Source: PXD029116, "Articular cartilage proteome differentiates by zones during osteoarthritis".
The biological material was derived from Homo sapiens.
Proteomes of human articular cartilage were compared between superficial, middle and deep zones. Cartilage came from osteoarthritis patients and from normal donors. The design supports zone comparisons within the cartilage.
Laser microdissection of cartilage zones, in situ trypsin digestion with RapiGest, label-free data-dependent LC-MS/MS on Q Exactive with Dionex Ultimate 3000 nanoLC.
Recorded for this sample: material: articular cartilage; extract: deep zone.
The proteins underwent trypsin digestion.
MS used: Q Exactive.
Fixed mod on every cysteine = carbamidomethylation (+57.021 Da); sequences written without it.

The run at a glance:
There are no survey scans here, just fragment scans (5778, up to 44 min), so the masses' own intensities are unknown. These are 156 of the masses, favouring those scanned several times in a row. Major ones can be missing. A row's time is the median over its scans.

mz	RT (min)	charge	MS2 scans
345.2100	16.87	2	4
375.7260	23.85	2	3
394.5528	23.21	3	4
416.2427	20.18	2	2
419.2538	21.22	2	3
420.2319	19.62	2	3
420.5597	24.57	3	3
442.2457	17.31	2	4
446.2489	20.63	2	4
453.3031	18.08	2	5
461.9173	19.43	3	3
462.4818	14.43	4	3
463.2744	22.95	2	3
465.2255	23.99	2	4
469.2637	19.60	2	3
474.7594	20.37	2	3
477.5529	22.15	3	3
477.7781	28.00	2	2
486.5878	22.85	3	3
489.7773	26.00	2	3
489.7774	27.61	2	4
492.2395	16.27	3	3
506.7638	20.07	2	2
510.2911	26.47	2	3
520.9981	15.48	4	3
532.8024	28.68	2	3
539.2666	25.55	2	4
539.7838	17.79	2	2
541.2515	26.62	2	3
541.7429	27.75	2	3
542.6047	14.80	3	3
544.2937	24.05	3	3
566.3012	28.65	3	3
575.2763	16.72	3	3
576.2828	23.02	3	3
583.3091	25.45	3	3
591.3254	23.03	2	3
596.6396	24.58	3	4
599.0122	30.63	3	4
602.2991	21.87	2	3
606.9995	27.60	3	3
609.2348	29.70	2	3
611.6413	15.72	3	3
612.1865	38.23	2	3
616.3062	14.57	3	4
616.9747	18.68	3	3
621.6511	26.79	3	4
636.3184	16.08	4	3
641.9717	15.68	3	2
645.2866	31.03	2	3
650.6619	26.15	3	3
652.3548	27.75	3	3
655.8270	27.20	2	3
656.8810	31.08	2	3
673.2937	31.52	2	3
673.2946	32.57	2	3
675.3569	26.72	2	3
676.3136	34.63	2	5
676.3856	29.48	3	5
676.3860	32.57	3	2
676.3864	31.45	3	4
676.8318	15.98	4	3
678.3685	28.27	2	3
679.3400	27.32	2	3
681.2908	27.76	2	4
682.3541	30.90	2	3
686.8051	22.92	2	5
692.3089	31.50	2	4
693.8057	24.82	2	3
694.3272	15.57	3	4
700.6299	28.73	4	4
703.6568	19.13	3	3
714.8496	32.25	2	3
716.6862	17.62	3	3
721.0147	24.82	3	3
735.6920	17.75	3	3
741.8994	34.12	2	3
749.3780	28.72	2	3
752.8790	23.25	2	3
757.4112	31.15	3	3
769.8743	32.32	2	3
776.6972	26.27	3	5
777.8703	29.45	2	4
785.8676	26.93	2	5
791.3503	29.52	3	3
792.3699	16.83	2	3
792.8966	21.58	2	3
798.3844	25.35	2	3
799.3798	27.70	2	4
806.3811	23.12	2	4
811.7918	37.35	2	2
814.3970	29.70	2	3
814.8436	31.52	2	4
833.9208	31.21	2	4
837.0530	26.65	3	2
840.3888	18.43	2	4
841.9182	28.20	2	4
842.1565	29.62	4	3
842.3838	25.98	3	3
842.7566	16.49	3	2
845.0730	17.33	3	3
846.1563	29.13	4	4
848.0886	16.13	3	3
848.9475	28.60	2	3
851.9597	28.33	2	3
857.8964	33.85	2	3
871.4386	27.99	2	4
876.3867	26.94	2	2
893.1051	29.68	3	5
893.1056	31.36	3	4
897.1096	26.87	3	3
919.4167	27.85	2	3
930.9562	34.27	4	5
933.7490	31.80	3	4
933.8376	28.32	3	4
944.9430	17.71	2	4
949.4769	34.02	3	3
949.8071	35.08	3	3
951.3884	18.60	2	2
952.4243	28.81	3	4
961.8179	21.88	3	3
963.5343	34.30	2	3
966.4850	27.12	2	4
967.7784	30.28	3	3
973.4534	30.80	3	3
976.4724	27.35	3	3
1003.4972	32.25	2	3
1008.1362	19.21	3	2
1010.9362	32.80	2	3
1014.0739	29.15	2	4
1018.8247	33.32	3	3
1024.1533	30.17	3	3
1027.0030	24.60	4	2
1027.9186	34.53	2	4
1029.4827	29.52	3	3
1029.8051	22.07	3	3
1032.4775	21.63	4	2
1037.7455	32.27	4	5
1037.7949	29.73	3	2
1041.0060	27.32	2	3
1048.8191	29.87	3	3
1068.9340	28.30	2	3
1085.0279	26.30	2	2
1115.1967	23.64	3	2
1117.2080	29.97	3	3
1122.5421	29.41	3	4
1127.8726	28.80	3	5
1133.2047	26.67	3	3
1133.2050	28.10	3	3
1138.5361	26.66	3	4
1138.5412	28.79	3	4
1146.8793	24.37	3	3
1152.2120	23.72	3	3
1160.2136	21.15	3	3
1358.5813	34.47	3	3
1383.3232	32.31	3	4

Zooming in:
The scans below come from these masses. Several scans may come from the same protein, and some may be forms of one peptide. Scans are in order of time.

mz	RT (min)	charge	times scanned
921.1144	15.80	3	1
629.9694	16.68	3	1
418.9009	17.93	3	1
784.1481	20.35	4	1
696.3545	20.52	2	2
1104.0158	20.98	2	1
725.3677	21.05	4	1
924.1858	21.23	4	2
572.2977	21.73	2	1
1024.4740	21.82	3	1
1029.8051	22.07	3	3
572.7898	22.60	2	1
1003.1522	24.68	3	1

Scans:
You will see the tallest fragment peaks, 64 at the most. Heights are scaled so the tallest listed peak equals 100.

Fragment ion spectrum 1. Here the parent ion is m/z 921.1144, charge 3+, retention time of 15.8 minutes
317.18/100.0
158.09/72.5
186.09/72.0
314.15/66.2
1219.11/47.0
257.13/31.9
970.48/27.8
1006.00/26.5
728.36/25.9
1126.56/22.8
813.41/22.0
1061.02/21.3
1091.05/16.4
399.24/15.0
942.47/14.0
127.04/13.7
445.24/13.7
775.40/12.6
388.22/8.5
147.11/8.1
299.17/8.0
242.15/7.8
Sequences that fit: no reliable match

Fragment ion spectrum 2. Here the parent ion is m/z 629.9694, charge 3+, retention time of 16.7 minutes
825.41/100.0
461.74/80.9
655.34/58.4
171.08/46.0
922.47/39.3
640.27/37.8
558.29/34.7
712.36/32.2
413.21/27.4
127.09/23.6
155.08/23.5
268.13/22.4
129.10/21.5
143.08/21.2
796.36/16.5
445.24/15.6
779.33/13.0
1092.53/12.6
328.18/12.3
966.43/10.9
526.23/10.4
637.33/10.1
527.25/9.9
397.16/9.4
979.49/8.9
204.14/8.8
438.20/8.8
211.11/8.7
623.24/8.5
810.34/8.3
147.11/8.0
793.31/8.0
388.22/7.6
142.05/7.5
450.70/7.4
Sequences that fit:
1. VGPP[Oxidation]GSNGNP[Oxidation]GPP[Oxidation]GPP[Oxidation]GPSGK | 0.70
2. something else | 0.30
Explained peaks:
127.09	internal GP-28
129.10	a2
143.08	internal P[Oxidation]G-28
147.11	y1
155.08	internal GP
171.08	internal P[Oxidation]G
204.14	y2
211.11	internal PP[Oxidation]
268.13	internal GPP[Oxidation]
328.18	y7^2+
388.22	y4
413.21	y9^2+
438.20	internal P[Oxidation]GPP[Oxidation]G
445.24	y5
461.74	y10^2+
526.23	internal PP[Oxidation]GSNG
558.29	y6
637.33	y7-18
655.34	y7
712.36	y8
779.33	b9-17
796.36	b9
825.41	y9
922.47	y10
966.43	b11
979.49	y11
1092.53	y12

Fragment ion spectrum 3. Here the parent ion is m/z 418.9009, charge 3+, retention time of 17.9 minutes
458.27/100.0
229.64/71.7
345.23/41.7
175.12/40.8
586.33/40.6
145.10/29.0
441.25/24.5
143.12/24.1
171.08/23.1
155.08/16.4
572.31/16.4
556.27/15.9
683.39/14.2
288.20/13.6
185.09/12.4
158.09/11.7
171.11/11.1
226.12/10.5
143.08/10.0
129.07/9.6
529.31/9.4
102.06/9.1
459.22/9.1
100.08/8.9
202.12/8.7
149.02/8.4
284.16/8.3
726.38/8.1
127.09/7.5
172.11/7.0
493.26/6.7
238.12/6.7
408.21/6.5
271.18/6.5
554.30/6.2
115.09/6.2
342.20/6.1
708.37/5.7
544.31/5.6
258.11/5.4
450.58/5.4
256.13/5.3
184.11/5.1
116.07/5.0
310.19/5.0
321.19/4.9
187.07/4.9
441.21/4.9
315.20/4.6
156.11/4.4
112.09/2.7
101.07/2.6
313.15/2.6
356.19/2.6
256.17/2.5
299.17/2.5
Sequences that fit: none found

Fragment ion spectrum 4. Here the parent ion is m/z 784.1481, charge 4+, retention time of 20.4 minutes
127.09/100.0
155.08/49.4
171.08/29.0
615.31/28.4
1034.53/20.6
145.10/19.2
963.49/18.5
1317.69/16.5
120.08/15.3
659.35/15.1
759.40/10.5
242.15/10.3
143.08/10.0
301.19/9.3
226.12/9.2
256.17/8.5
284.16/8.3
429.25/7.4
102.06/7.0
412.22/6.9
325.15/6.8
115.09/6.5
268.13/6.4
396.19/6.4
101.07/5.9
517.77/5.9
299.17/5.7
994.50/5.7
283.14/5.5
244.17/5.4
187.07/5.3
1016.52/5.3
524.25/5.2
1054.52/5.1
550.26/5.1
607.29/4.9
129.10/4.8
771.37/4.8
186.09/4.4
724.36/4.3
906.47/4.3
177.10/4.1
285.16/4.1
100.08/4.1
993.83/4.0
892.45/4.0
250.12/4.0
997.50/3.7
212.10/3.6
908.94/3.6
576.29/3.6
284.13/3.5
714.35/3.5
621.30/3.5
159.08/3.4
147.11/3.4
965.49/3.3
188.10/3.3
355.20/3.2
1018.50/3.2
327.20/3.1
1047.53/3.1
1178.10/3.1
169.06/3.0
Sequences that fit: not identified

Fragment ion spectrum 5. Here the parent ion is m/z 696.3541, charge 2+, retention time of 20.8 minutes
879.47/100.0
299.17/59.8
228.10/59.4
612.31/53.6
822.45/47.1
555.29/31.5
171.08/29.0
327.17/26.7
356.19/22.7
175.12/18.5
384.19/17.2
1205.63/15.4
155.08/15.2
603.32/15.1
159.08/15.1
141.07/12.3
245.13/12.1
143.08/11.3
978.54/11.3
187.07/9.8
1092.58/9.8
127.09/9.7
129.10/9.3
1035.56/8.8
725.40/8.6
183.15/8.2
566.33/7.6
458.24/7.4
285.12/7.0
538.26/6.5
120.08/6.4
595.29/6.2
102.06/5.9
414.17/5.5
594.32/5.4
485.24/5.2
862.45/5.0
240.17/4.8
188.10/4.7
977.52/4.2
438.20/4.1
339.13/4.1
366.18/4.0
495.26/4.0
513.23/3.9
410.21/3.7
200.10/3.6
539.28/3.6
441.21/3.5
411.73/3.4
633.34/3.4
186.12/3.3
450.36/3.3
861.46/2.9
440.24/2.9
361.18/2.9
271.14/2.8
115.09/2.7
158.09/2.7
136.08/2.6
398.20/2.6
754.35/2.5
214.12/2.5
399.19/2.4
Sequences that fit:
1. GEP[Oxidation]GGVGPIGPPGER | 0.90
Explained peaks:
102.06	immonium E
127.09	internal GP-28
143.08	internal P[Oxidation]G-28
155.08	internal GP
158.09	y1-17
159.08	a2
171.08	internal P[Oxidation]G
175.12	y1
187.07	b2
214.12	internal GGV
228.10	internal P[Oxidation]GG
271.14	internal GGVG
327.17	internal P[Oxidation]GGV
339.13	b4-18
361.18	y3
384.19	internal P[Oxidation]GGVG
411.73	y8^2+
414.17	b5
440.24	y9^2+
441.21	y4-17
458.24	y4
485.24	a6
513.23	b6
538.26	y5-17
555.29	y5
595.29	y6-17
603.32	y13^2+
612.31	y6
725.40	y7
822.45	y8
861.46	y9-18
862.45	y9-17
879.47	y9
978.54	y10
1035.56	y11
1092.58	y12
1205.63	y13

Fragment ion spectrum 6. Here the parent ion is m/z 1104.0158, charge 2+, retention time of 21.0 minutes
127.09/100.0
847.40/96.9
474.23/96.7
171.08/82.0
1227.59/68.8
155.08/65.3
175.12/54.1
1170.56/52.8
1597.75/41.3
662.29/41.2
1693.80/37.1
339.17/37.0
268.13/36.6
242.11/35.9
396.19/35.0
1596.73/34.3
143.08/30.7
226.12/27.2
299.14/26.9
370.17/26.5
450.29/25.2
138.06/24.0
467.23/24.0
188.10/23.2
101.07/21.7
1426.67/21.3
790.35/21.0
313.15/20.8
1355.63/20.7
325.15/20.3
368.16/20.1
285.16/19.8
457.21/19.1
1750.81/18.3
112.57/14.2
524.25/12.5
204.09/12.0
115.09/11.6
Sequences that fit:
1. GASGP[Oxidation]AGPP[Oxidation]GAQGPP[Oxidation]GLQGMP[Oxidation]GER | 0.35
2. something else | 0.65
Explained peaks:
101.07	a2
127.09	internal GP-28
143.08	internal GP[Oxidation]-28
155.08	internal GP
171.08	internal GP[Oxidation]
175.12	y1
188.10	a3
226.12	internal AGP
242.11	internal GP[Oxidation]A
268.13	internal GPP[Oxidation]
299.14	internal GP[Oxidation]AG
325.15	internal GPP[Oxidation]G
339.17	internal P[Oxidation]AGP
368.16	b5-18
370.17	internal P[Oxidation]GAQ
396.19	internal QGPP[Oxidation]
457.21	b6
467.23	internal PP[Oxidation]GAQ
474.23	y4
524.25	internal PP[Oxidation]GAQG
662.29	y6
790.35	y7
847.40	y17^2+
1170.56	y11
1227.59	y12
1355.63	y13
1426.67	y14
1596.73	y16
1693.80	y17
1750.81	y18

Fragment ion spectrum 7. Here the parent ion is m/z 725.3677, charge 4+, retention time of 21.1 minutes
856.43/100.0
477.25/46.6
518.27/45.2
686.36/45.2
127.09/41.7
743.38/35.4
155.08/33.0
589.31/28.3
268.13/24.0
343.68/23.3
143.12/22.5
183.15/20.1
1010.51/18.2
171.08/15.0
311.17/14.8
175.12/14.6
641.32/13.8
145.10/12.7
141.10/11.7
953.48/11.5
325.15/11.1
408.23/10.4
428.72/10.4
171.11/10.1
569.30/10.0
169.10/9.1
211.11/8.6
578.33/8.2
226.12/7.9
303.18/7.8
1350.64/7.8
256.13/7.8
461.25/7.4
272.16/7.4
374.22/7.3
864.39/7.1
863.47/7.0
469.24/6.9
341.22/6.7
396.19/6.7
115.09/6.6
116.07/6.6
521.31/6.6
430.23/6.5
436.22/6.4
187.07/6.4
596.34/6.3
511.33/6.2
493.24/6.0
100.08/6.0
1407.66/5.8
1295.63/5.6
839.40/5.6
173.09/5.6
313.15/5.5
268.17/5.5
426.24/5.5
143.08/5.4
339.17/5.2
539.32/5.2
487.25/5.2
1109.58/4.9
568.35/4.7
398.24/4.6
Sequences that fit:
1. GLTGPIGPP[Oxidation]GP[Oxidation]AGANGEKGEVGPP[Oxidation]GPAGSAGAR | 0.45
2. GLTGPIGP[Oxidation]P[Oxidation]GPAGANGEKGEVGPP[Oxidation]GPAGSAGAR | 0.10
3. something else | 0.45
Too few site-determining ions to place the modification firmly.
Explained peaks (first sequence):
127.09	internal GP-28
141.10	internal PA-28
143.08	internal P[Oxidation]G-28
143.12	a2
155.08	internal GP
169.10	internal PA
171.08	internal P[Oxidation]G
171.11	b2
175.12	y1
187.07	internal GE
211.11	internal PP[Oxidation]
226.12	internal GPA
256.13	internal TGP
268.13	internal GPP[Oxidation]
268.17	internal GPI
272.16	b3
303.18	y3
311.17	b4-18
313.15	internal P[Oxidation]AGA
325.15	internal GPP[Oxidation]G
339.17	internal P[Oxidation]GPA
343.68	y8^2+
374.22	y4
396.19	internal P[Oxidation]GPAG
398.24	a5
408.23	b5-18
426.24	b5
428.72	y10^2+
436.22	internal PP[Oxidation]GPA
461.25	y5
477.25	y11^2+
493.24	internal PP[Oxidation]GPAG
511.33	a6
518.27	y6
521.31	b6-18
539.32	b6
568.35	a7
578.33	b7-18
589.31	y7
596.34	b7
686.36	y8
743.38	y9
839.40	y10-17
856.43	y10
863.47	b10
953.48	y11
1010.51	y12
1109.58	y13
1295.63	y15

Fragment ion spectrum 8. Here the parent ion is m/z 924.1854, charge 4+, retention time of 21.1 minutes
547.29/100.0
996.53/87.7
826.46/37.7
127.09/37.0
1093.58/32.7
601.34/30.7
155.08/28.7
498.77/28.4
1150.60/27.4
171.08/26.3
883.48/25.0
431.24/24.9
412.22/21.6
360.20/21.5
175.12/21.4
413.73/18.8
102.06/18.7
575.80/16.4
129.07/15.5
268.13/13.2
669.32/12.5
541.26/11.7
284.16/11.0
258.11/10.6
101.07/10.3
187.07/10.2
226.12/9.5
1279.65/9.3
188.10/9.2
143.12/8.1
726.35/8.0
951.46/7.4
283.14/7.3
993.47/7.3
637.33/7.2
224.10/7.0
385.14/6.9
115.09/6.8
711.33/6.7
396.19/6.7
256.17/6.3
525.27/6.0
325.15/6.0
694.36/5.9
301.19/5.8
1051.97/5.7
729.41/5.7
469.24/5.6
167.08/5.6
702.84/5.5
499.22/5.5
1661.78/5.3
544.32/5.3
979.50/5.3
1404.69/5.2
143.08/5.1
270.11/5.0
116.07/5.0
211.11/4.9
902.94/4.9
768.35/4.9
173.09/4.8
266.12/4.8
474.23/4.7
Sequences that fit:
1. AGEP[Oxidation]GLQGPAGPP[Oxidation]GEKGEPGDDGPSGAEGPP[Oxidation]GPQGLAGQR | 0.60
2. AGEP[Oxidation]GLQGPAGPPGEKGEP[Oxidation]GDDGPSGAEGPP[Oxidation]GPQGLAGQR | 0.10
3. something else | 0.30
Too few site-determining ions to place the modification firmly.
Explained peaks (first sequence):
101.07	a2
102.06	immonium E
127.09	internal GP-28
129.07	b2
143.08	internal P[Oxidation]G-28
155.08	internal GP
171.08	internal P[Oxidation]G
175.12	y1
187.07	internal GE
211.11	internal PP[Oxidation]
226.12	internal PQ
258.11	b3
268.13	internal GPP[Oxidation]
270.11	internal PGD
283.14	internal QGP
284.16	internal P[Oxidation]GL
325.15	internal GPP[Oxidation]G
360.20	y3
385.14	internal PGDD
396.19	internal P[Oxidation]GPQ
412.22	internal P[Oxidation]GLQ
413.73	y8^2+
431.24	y4
469.24	internal P[Oxidation]GLQG
498.77	y10^2+
499.22	internal PSGAEG
525.27	internal PP[Oxidation]GEK
541.26	b6
544.32	y5
547.29	y11^2+
575.80	y12^2+
601.34	y6
669.32	b7
726.35	b8
729.41	y7
826.46	y8
883.48	y9
951.46	b11
979.50	y10-17
996.53	y10
1051.97	b23^2+
1093.58	y11
1150.60	y12
1279.65	y13
1661.78	b18

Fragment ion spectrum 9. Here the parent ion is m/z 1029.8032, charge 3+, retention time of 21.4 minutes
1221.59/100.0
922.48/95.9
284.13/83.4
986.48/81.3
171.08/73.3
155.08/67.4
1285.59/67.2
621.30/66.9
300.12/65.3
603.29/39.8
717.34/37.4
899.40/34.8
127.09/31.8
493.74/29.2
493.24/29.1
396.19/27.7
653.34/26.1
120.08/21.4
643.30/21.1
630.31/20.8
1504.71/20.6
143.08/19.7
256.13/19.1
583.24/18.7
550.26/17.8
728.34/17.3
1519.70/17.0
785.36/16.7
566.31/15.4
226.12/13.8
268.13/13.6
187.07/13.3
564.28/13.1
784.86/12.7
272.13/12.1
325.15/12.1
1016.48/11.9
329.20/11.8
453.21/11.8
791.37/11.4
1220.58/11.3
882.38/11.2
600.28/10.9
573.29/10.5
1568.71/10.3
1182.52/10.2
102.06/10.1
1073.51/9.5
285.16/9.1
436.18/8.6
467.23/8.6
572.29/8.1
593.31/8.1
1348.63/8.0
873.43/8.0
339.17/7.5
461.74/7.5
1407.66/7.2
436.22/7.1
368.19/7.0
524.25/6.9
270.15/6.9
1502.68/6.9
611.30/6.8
Sequences that fit:
1. GPP[Oxidation]GPAGAP[Oxidation]GPQGFQGNPGEP[Oxidation]GEP[Oxidation]GVSGPM[Oxidation]GPR | 0.65
2. something else | 0.35
Explained peaks:
102.06	immonium E
120.08	immonium F
127.09	a2
143.08	internal P[Oxidation]G-28
155.08	b2
171.08	internal P[Oxidation]G
187.07	internal GE
226.12	internal PQ
268.13	b3
270.15	internal P[Oxidation]GV
284.13	internal PGE
300.12	internal GEP[Oxidation]
325.15	b4
329.20	y3
339.17	internal P[Oxidation]GPA
396.19	internal P[Oxidation]GPQ
436.22	internal PP[Oxidation]GPA
453.21	internal P[Oxidation]GPQG
461.74	y10-64^2+
467.23	internal P[Oxidation]GPAGA
493.24	b6
493.74	y10^2+
550.26	b7
566.31	y6-64
573.29	y5
583.24	internal PGEP[Oxidation]GE
593.31	a8
600.28	internal P[Oxidation]GPQGF
603.29	b8-18
611.30	y13-64^2+
621.30	b8
630.31	y6
643.30	y13^2+
653.34	y7-64
717.34	y7
784.86	y16^2+
785.36	y16^2+ 13C
791.37	b10
873.43	y9
922.48	y10-64
986.48	y10
1016.48	b12
1073.51	b13
1220.58	b14
1221.59	y13-64
1285.59	y13
1348.63	b15
1407.66	y15-64
1502.68	b17-17
1504.71	y16-64
1519.70	b17
1568.71	y16

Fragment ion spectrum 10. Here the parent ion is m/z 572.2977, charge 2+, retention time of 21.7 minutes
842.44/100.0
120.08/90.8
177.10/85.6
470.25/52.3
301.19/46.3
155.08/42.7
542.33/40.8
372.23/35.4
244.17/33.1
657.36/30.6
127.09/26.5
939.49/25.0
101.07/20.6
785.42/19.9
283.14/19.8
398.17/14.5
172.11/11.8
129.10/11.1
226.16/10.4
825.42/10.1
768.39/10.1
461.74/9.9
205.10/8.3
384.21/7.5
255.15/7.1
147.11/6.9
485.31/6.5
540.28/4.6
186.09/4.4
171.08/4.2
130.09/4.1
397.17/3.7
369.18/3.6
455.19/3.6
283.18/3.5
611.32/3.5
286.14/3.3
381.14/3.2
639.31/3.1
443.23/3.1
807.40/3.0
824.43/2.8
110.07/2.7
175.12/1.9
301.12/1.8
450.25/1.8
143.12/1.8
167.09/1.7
Sequences that fit:
1. GFPGQDGLAGPK | 0.99
Explained peaks:
101.07	immonium Q
120.08	immonium F
127.09	internal PG-28
129.10	y1-18
130.09	y1-17
147.11	y1
155.08	internal PG
177.10	a2
186.09	internal GQ
205.10	b2
226.16	y2-18
244.17	y2
283.14	internal PGQ
283.18	y3-18
286.14	internal DGL
301.12	internal GQD
301.19	y3
372.23	y4
384.21	y8-18^2+
398.17	internal PGQD
455.19	internal PGQDG
461.74	y10-17^2+
470.25	y10^2+
485.31	y5
542.33	y6
657.36	y7
768.39	y8-17
785.42	y8
824.43	y9-18
825.42	y9-17
842.44	y9
939.49	y10

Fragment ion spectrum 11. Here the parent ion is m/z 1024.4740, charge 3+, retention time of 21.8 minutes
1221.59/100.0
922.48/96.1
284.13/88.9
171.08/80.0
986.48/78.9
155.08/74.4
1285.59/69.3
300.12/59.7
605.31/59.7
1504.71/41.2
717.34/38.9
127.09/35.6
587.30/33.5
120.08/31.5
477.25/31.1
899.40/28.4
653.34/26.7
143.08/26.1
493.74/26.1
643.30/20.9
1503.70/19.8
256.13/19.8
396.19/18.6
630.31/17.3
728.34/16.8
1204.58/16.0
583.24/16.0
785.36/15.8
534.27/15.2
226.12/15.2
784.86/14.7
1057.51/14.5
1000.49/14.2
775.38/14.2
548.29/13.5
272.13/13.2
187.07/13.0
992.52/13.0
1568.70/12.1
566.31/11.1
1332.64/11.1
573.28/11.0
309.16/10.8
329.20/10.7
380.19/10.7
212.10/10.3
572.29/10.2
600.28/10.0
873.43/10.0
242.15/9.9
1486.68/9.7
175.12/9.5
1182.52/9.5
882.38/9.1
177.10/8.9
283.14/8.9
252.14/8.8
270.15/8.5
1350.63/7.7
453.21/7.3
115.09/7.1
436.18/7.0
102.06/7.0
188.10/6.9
Sequences that fit:
1. GPPGPAGAP[Oxidation]GPQGFQGNPGEP[Oxidation]GEP[Oxidation]GVSGP[Oxidation]MGPR | 0.75
2. something else | 0.25
Explained peaks:
102.06	immonium E
120.08	immonium F
127.09	a2
143.08	internal P[Oxidation]G-28
155.08	b2
171.08	internal P[Oxidation]G
175.12	y1
187.07	internal GE
212.10	internal NP
226.12	internal PQ
252.14	b3
270.15	internal P[Oxidation]GV
283.14	internal GPQ
284.13	internal PGE
300.12	internal GEP[Oxidation]
309.16	b4
329.20	y3
380.19	internal PGPAG
396.19	internal P[Oxidation]GPQ
453.21	internal P[Oxidation]GPQG
477.25	b6
493.74	y10^2+
534.27	b7
573.28	y5
583.24	internal PGEP[Oxidation]GE
587.30	b8-18
600.28	internal P[Oxidation]GPQGF
605.31	b8
630.31	y6
643.30	y13^2+
717.34	y7
775.38	b10
784.86	y16^2+
785.36	y16^2+ 13C
873.43	y9
986.48	y10
1000.49	b12
1057.51	b13
1204.58	b14
1285.59	y13
1332.64	b15
1486.68	b17-17
1503.70	b17
1568.70	y16

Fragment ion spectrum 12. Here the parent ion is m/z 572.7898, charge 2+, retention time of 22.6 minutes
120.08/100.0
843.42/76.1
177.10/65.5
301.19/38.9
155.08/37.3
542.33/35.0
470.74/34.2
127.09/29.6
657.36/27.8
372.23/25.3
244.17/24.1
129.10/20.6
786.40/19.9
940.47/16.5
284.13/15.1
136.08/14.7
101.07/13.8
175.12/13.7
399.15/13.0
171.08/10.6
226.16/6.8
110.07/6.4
Compared with scan 10, this peptide measures about 0.98 Da heavier. Shared peaks include that scan's y2, y3, y4, y6 and y7. Shifted by that mass, divided by the ion's charge: that scan's y8 to 786.40, y9 to 843.42, y10 to 940.47, y10^2+ to 470.74.
Sequences that fit:
1. GFPGQ[Deamidated]DGLAGPK | 0.99
Explained peaks:
120.08	immonium F
127.09	internal PG-28
129.10	y1-18
155.08	internal PG
177.10	a2
226.16	y2-18
244.17	y2
284.13	internal PGQ[Deamidated]
301.19	y3
372.23	y4
399.15	internal PGQ[Deamidated]D
470.74	y10^2+
542.33	y6
657.36	y7
786.40	y8
843.42	y9
940.47	y10

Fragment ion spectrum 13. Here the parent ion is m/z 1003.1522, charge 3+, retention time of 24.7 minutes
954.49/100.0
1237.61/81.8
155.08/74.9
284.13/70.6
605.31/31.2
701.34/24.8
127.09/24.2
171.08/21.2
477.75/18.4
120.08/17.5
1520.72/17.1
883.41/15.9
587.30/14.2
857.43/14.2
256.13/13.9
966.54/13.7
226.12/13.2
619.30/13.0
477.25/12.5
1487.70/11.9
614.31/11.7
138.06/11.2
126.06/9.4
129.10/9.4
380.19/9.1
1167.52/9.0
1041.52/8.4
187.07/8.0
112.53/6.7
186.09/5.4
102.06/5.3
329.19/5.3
Sequences that fit:
1. GPPGPAGAPGPQGFQGNPGEPGEPGVSGPMGPR | 0.90
Explained peaks:
102.06	immonium E
120.08	immonium F
127.09	a2
155.08	b2
186.09	internal QG
187.07	internal GE
226.12	internal PQ
284.13	internal PGE
329.19	y3
380.19	internal PGPQ
477.25	b6
477.75	y10^2+
587.30	b8-18
605.31	b8
614.31	y6
619.30	y13^2+
701.34	y7
857.43	y9
954.49	y10
1041.52	b13
1237.61	y13
1487.70	b17
1520.72	y16

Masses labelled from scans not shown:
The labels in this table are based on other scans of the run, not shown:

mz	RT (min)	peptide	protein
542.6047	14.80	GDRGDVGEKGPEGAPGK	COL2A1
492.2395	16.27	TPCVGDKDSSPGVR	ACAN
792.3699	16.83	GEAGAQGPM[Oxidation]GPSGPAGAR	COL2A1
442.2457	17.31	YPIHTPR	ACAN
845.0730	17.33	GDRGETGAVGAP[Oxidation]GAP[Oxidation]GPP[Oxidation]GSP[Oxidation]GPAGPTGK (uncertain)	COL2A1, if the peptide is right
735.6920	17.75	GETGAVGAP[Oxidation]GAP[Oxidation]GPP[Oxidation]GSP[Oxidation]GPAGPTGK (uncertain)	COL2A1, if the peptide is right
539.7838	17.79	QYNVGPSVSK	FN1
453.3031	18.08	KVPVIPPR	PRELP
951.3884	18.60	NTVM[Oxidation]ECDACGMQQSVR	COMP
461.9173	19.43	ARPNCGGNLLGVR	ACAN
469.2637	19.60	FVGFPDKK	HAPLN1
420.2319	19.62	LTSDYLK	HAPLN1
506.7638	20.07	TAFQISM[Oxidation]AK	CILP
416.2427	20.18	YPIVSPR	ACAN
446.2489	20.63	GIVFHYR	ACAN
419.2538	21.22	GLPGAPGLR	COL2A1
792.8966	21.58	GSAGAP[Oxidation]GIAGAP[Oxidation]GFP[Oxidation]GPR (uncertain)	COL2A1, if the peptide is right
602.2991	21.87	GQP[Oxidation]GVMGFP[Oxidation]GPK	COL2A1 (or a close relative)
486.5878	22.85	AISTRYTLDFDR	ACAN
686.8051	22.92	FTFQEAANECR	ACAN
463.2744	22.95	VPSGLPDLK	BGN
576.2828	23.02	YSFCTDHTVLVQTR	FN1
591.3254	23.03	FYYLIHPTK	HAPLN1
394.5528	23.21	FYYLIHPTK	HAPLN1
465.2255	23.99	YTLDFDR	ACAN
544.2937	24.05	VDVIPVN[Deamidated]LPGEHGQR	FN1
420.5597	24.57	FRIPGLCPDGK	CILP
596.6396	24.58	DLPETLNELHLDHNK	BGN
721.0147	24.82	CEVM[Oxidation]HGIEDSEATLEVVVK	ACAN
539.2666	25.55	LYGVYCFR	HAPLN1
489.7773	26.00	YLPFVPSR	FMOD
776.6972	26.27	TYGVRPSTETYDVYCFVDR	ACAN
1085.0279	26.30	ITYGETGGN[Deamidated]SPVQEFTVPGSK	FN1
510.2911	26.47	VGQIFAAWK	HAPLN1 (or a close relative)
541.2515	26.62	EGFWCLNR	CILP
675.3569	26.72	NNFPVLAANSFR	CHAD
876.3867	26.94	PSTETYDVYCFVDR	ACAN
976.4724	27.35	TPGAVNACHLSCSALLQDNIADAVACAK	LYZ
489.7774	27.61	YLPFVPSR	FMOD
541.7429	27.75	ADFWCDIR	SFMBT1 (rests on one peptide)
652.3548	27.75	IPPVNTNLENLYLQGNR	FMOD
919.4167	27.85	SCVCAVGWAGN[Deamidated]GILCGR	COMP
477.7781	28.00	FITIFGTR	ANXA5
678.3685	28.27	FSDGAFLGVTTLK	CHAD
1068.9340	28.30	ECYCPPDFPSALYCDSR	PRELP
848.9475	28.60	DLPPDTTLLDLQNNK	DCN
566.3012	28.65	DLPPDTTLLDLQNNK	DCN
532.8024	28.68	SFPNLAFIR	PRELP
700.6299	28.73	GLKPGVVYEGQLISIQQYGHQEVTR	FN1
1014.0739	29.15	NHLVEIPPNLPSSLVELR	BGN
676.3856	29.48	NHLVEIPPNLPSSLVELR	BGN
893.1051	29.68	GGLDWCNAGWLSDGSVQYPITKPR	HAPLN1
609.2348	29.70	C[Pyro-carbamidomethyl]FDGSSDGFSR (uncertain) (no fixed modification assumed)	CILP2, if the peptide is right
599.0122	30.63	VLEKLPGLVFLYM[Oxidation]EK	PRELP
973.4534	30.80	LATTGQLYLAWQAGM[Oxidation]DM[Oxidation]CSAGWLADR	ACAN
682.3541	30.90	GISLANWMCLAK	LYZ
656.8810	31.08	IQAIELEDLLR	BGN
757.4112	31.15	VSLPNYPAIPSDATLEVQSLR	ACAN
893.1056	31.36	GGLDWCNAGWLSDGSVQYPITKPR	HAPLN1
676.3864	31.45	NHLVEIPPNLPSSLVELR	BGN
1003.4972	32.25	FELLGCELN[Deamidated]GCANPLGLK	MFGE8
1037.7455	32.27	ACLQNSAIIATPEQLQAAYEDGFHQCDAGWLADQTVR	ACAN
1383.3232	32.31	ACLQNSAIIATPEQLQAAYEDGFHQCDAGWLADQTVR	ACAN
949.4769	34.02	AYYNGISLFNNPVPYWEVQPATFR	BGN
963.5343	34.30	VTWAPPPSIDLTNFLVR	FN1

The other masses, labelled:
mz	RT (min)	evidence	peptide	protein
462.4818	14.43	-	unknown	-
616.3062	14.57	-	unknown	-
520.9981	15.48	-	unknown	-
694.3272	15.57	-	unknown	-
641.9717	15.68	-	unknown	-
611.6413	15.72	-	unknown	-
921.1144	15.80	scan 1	unknown	-
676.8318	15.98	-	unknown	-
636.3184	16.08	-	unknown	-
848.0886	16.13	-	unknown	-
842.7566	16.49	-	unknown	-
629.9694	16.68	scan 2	VGPP[Oxidation]GSNGNP[Oxidation]GPP[Oxidation]GPP[Oxidation]GPSGK (uncertain)	COL2A1, if the peptide is right
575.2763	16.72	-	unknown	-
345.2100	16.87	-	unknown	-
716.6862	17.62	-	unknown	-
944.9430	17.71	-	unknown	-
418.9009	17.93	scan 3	unknown	-
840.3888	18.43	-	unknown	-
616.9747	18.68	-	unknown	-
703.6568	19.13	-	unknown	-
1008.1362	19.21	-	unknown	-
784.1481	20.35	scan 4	unknown	-
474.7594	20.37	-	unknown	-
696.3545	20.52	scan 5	GEP[Oxidation]GGVGPIGPPGER	COL2A1
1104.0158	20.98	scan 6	GASGP[Oxidation]AGPP[Oxidation]GAQGPP[Oxidation]GLQGMP[Oxidation]GER (only a guess)	COL2A1, if the peptide is right
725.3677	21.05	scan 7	GLTGPIGPP[Oxidation]GP[Oxidation]AGANGEKGEVGPP[Oxidation]GPAGSAGAR (only a guess)	COL2A1, if the peptide is right
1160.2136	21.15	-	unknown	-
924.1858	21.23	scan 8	AGEP[Oxidation]GLQGPAGPP[Oxidation]GEKGEPGDDGPSGAEGPP[Oxidation]GPQGLAGQR (uncertain)	COL2A1, if the peptide is right
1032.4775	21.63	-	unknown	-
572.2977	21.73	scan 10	GFPGQDGLAGPK	COL2A1
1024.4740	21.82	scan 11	GPPGPAGAP[Oxidation]GPQGFQGNPGEP[Oxidation]GEP[Oxidation]GVSGP[Oxidation]MGPR (uncertain)	COL2A1, if the peptide is right
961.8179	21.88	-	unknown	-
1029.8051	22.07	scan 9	GPP[Oxidation]GPAGAP[Oxidation]GPQGFQGNPGEP[Oxidation]GEP[Oxidation]GVSGPM[Oxidation]GPR (uncertain)	COL2A1, if the peptide is right
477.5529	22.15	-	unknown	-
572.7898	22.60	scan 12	GFPGQ[Deamidated]DGLAGPK	COL2A1
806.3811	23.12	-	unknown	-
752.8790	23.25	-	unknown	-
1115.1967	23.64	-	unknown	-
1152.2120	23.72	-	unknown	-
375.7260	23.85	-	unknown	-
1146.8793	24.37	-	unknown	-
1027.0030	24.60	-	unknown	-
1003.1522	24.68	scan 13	GPPGPAGAPGPQGFQGNPGEPGEPGVSGPMGPR	COL2A1
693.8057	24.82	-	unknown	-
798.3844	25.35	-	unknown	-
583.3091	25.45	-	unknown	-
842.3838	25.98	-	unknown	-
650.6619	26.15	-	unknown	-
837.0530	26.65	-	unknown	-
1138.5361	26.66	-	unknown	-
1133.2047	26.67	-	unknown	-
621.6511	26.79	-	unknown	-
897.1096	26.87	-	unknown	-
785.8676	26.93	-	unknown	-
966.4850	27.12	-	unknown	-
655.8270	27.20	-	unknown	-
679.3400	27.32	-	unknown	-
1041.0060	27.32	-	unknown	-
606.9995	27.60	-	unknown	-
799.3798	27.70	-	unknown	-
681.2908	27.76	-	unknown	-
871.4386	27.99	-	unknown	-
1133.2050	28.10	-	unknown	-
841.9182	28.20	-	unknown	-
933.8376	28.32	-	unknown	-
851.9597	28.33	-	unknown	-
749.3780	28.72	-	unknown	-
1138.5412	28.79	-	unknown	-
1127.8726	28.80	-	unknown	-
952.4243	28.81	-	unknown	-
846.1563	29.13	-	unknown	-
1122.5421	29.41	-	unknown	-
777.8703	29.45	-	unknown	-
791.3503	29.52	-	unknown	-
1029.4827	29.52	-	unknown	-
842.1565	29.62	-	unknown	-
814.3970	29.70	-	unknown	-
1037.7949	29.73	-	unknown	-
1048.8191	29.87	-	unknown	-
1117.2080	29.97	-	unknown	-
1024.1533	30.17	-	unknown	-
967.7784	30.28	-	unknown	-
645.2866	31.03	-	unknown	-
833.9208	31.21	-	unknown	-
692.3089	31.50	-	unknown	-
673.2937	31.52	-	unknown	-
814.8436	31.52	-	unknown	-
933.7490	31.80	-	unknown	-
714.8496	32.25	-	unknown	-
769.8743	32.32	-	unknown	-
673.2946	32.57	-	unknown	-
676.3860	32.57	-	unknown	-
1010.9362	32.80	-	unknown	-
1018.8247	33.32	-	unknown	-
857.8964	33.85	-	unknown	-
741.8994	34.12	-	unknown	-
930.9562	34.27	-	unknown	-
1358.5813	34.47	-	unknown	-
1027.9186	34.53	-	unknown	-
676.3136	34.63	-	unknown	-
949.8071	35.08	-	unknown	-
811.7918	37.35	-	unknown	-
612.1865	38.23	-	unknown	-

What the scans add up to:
- Scans 5, 10, 12 and 13: 3 peptides of Collagen alpha-1(II) chain (COL2A1, P02458). These scans cover residues 210-242, 495-509 and 516-527 of its 1487 residues. Scans 2, 6, 7, 8, 9 and 11 may belong here too.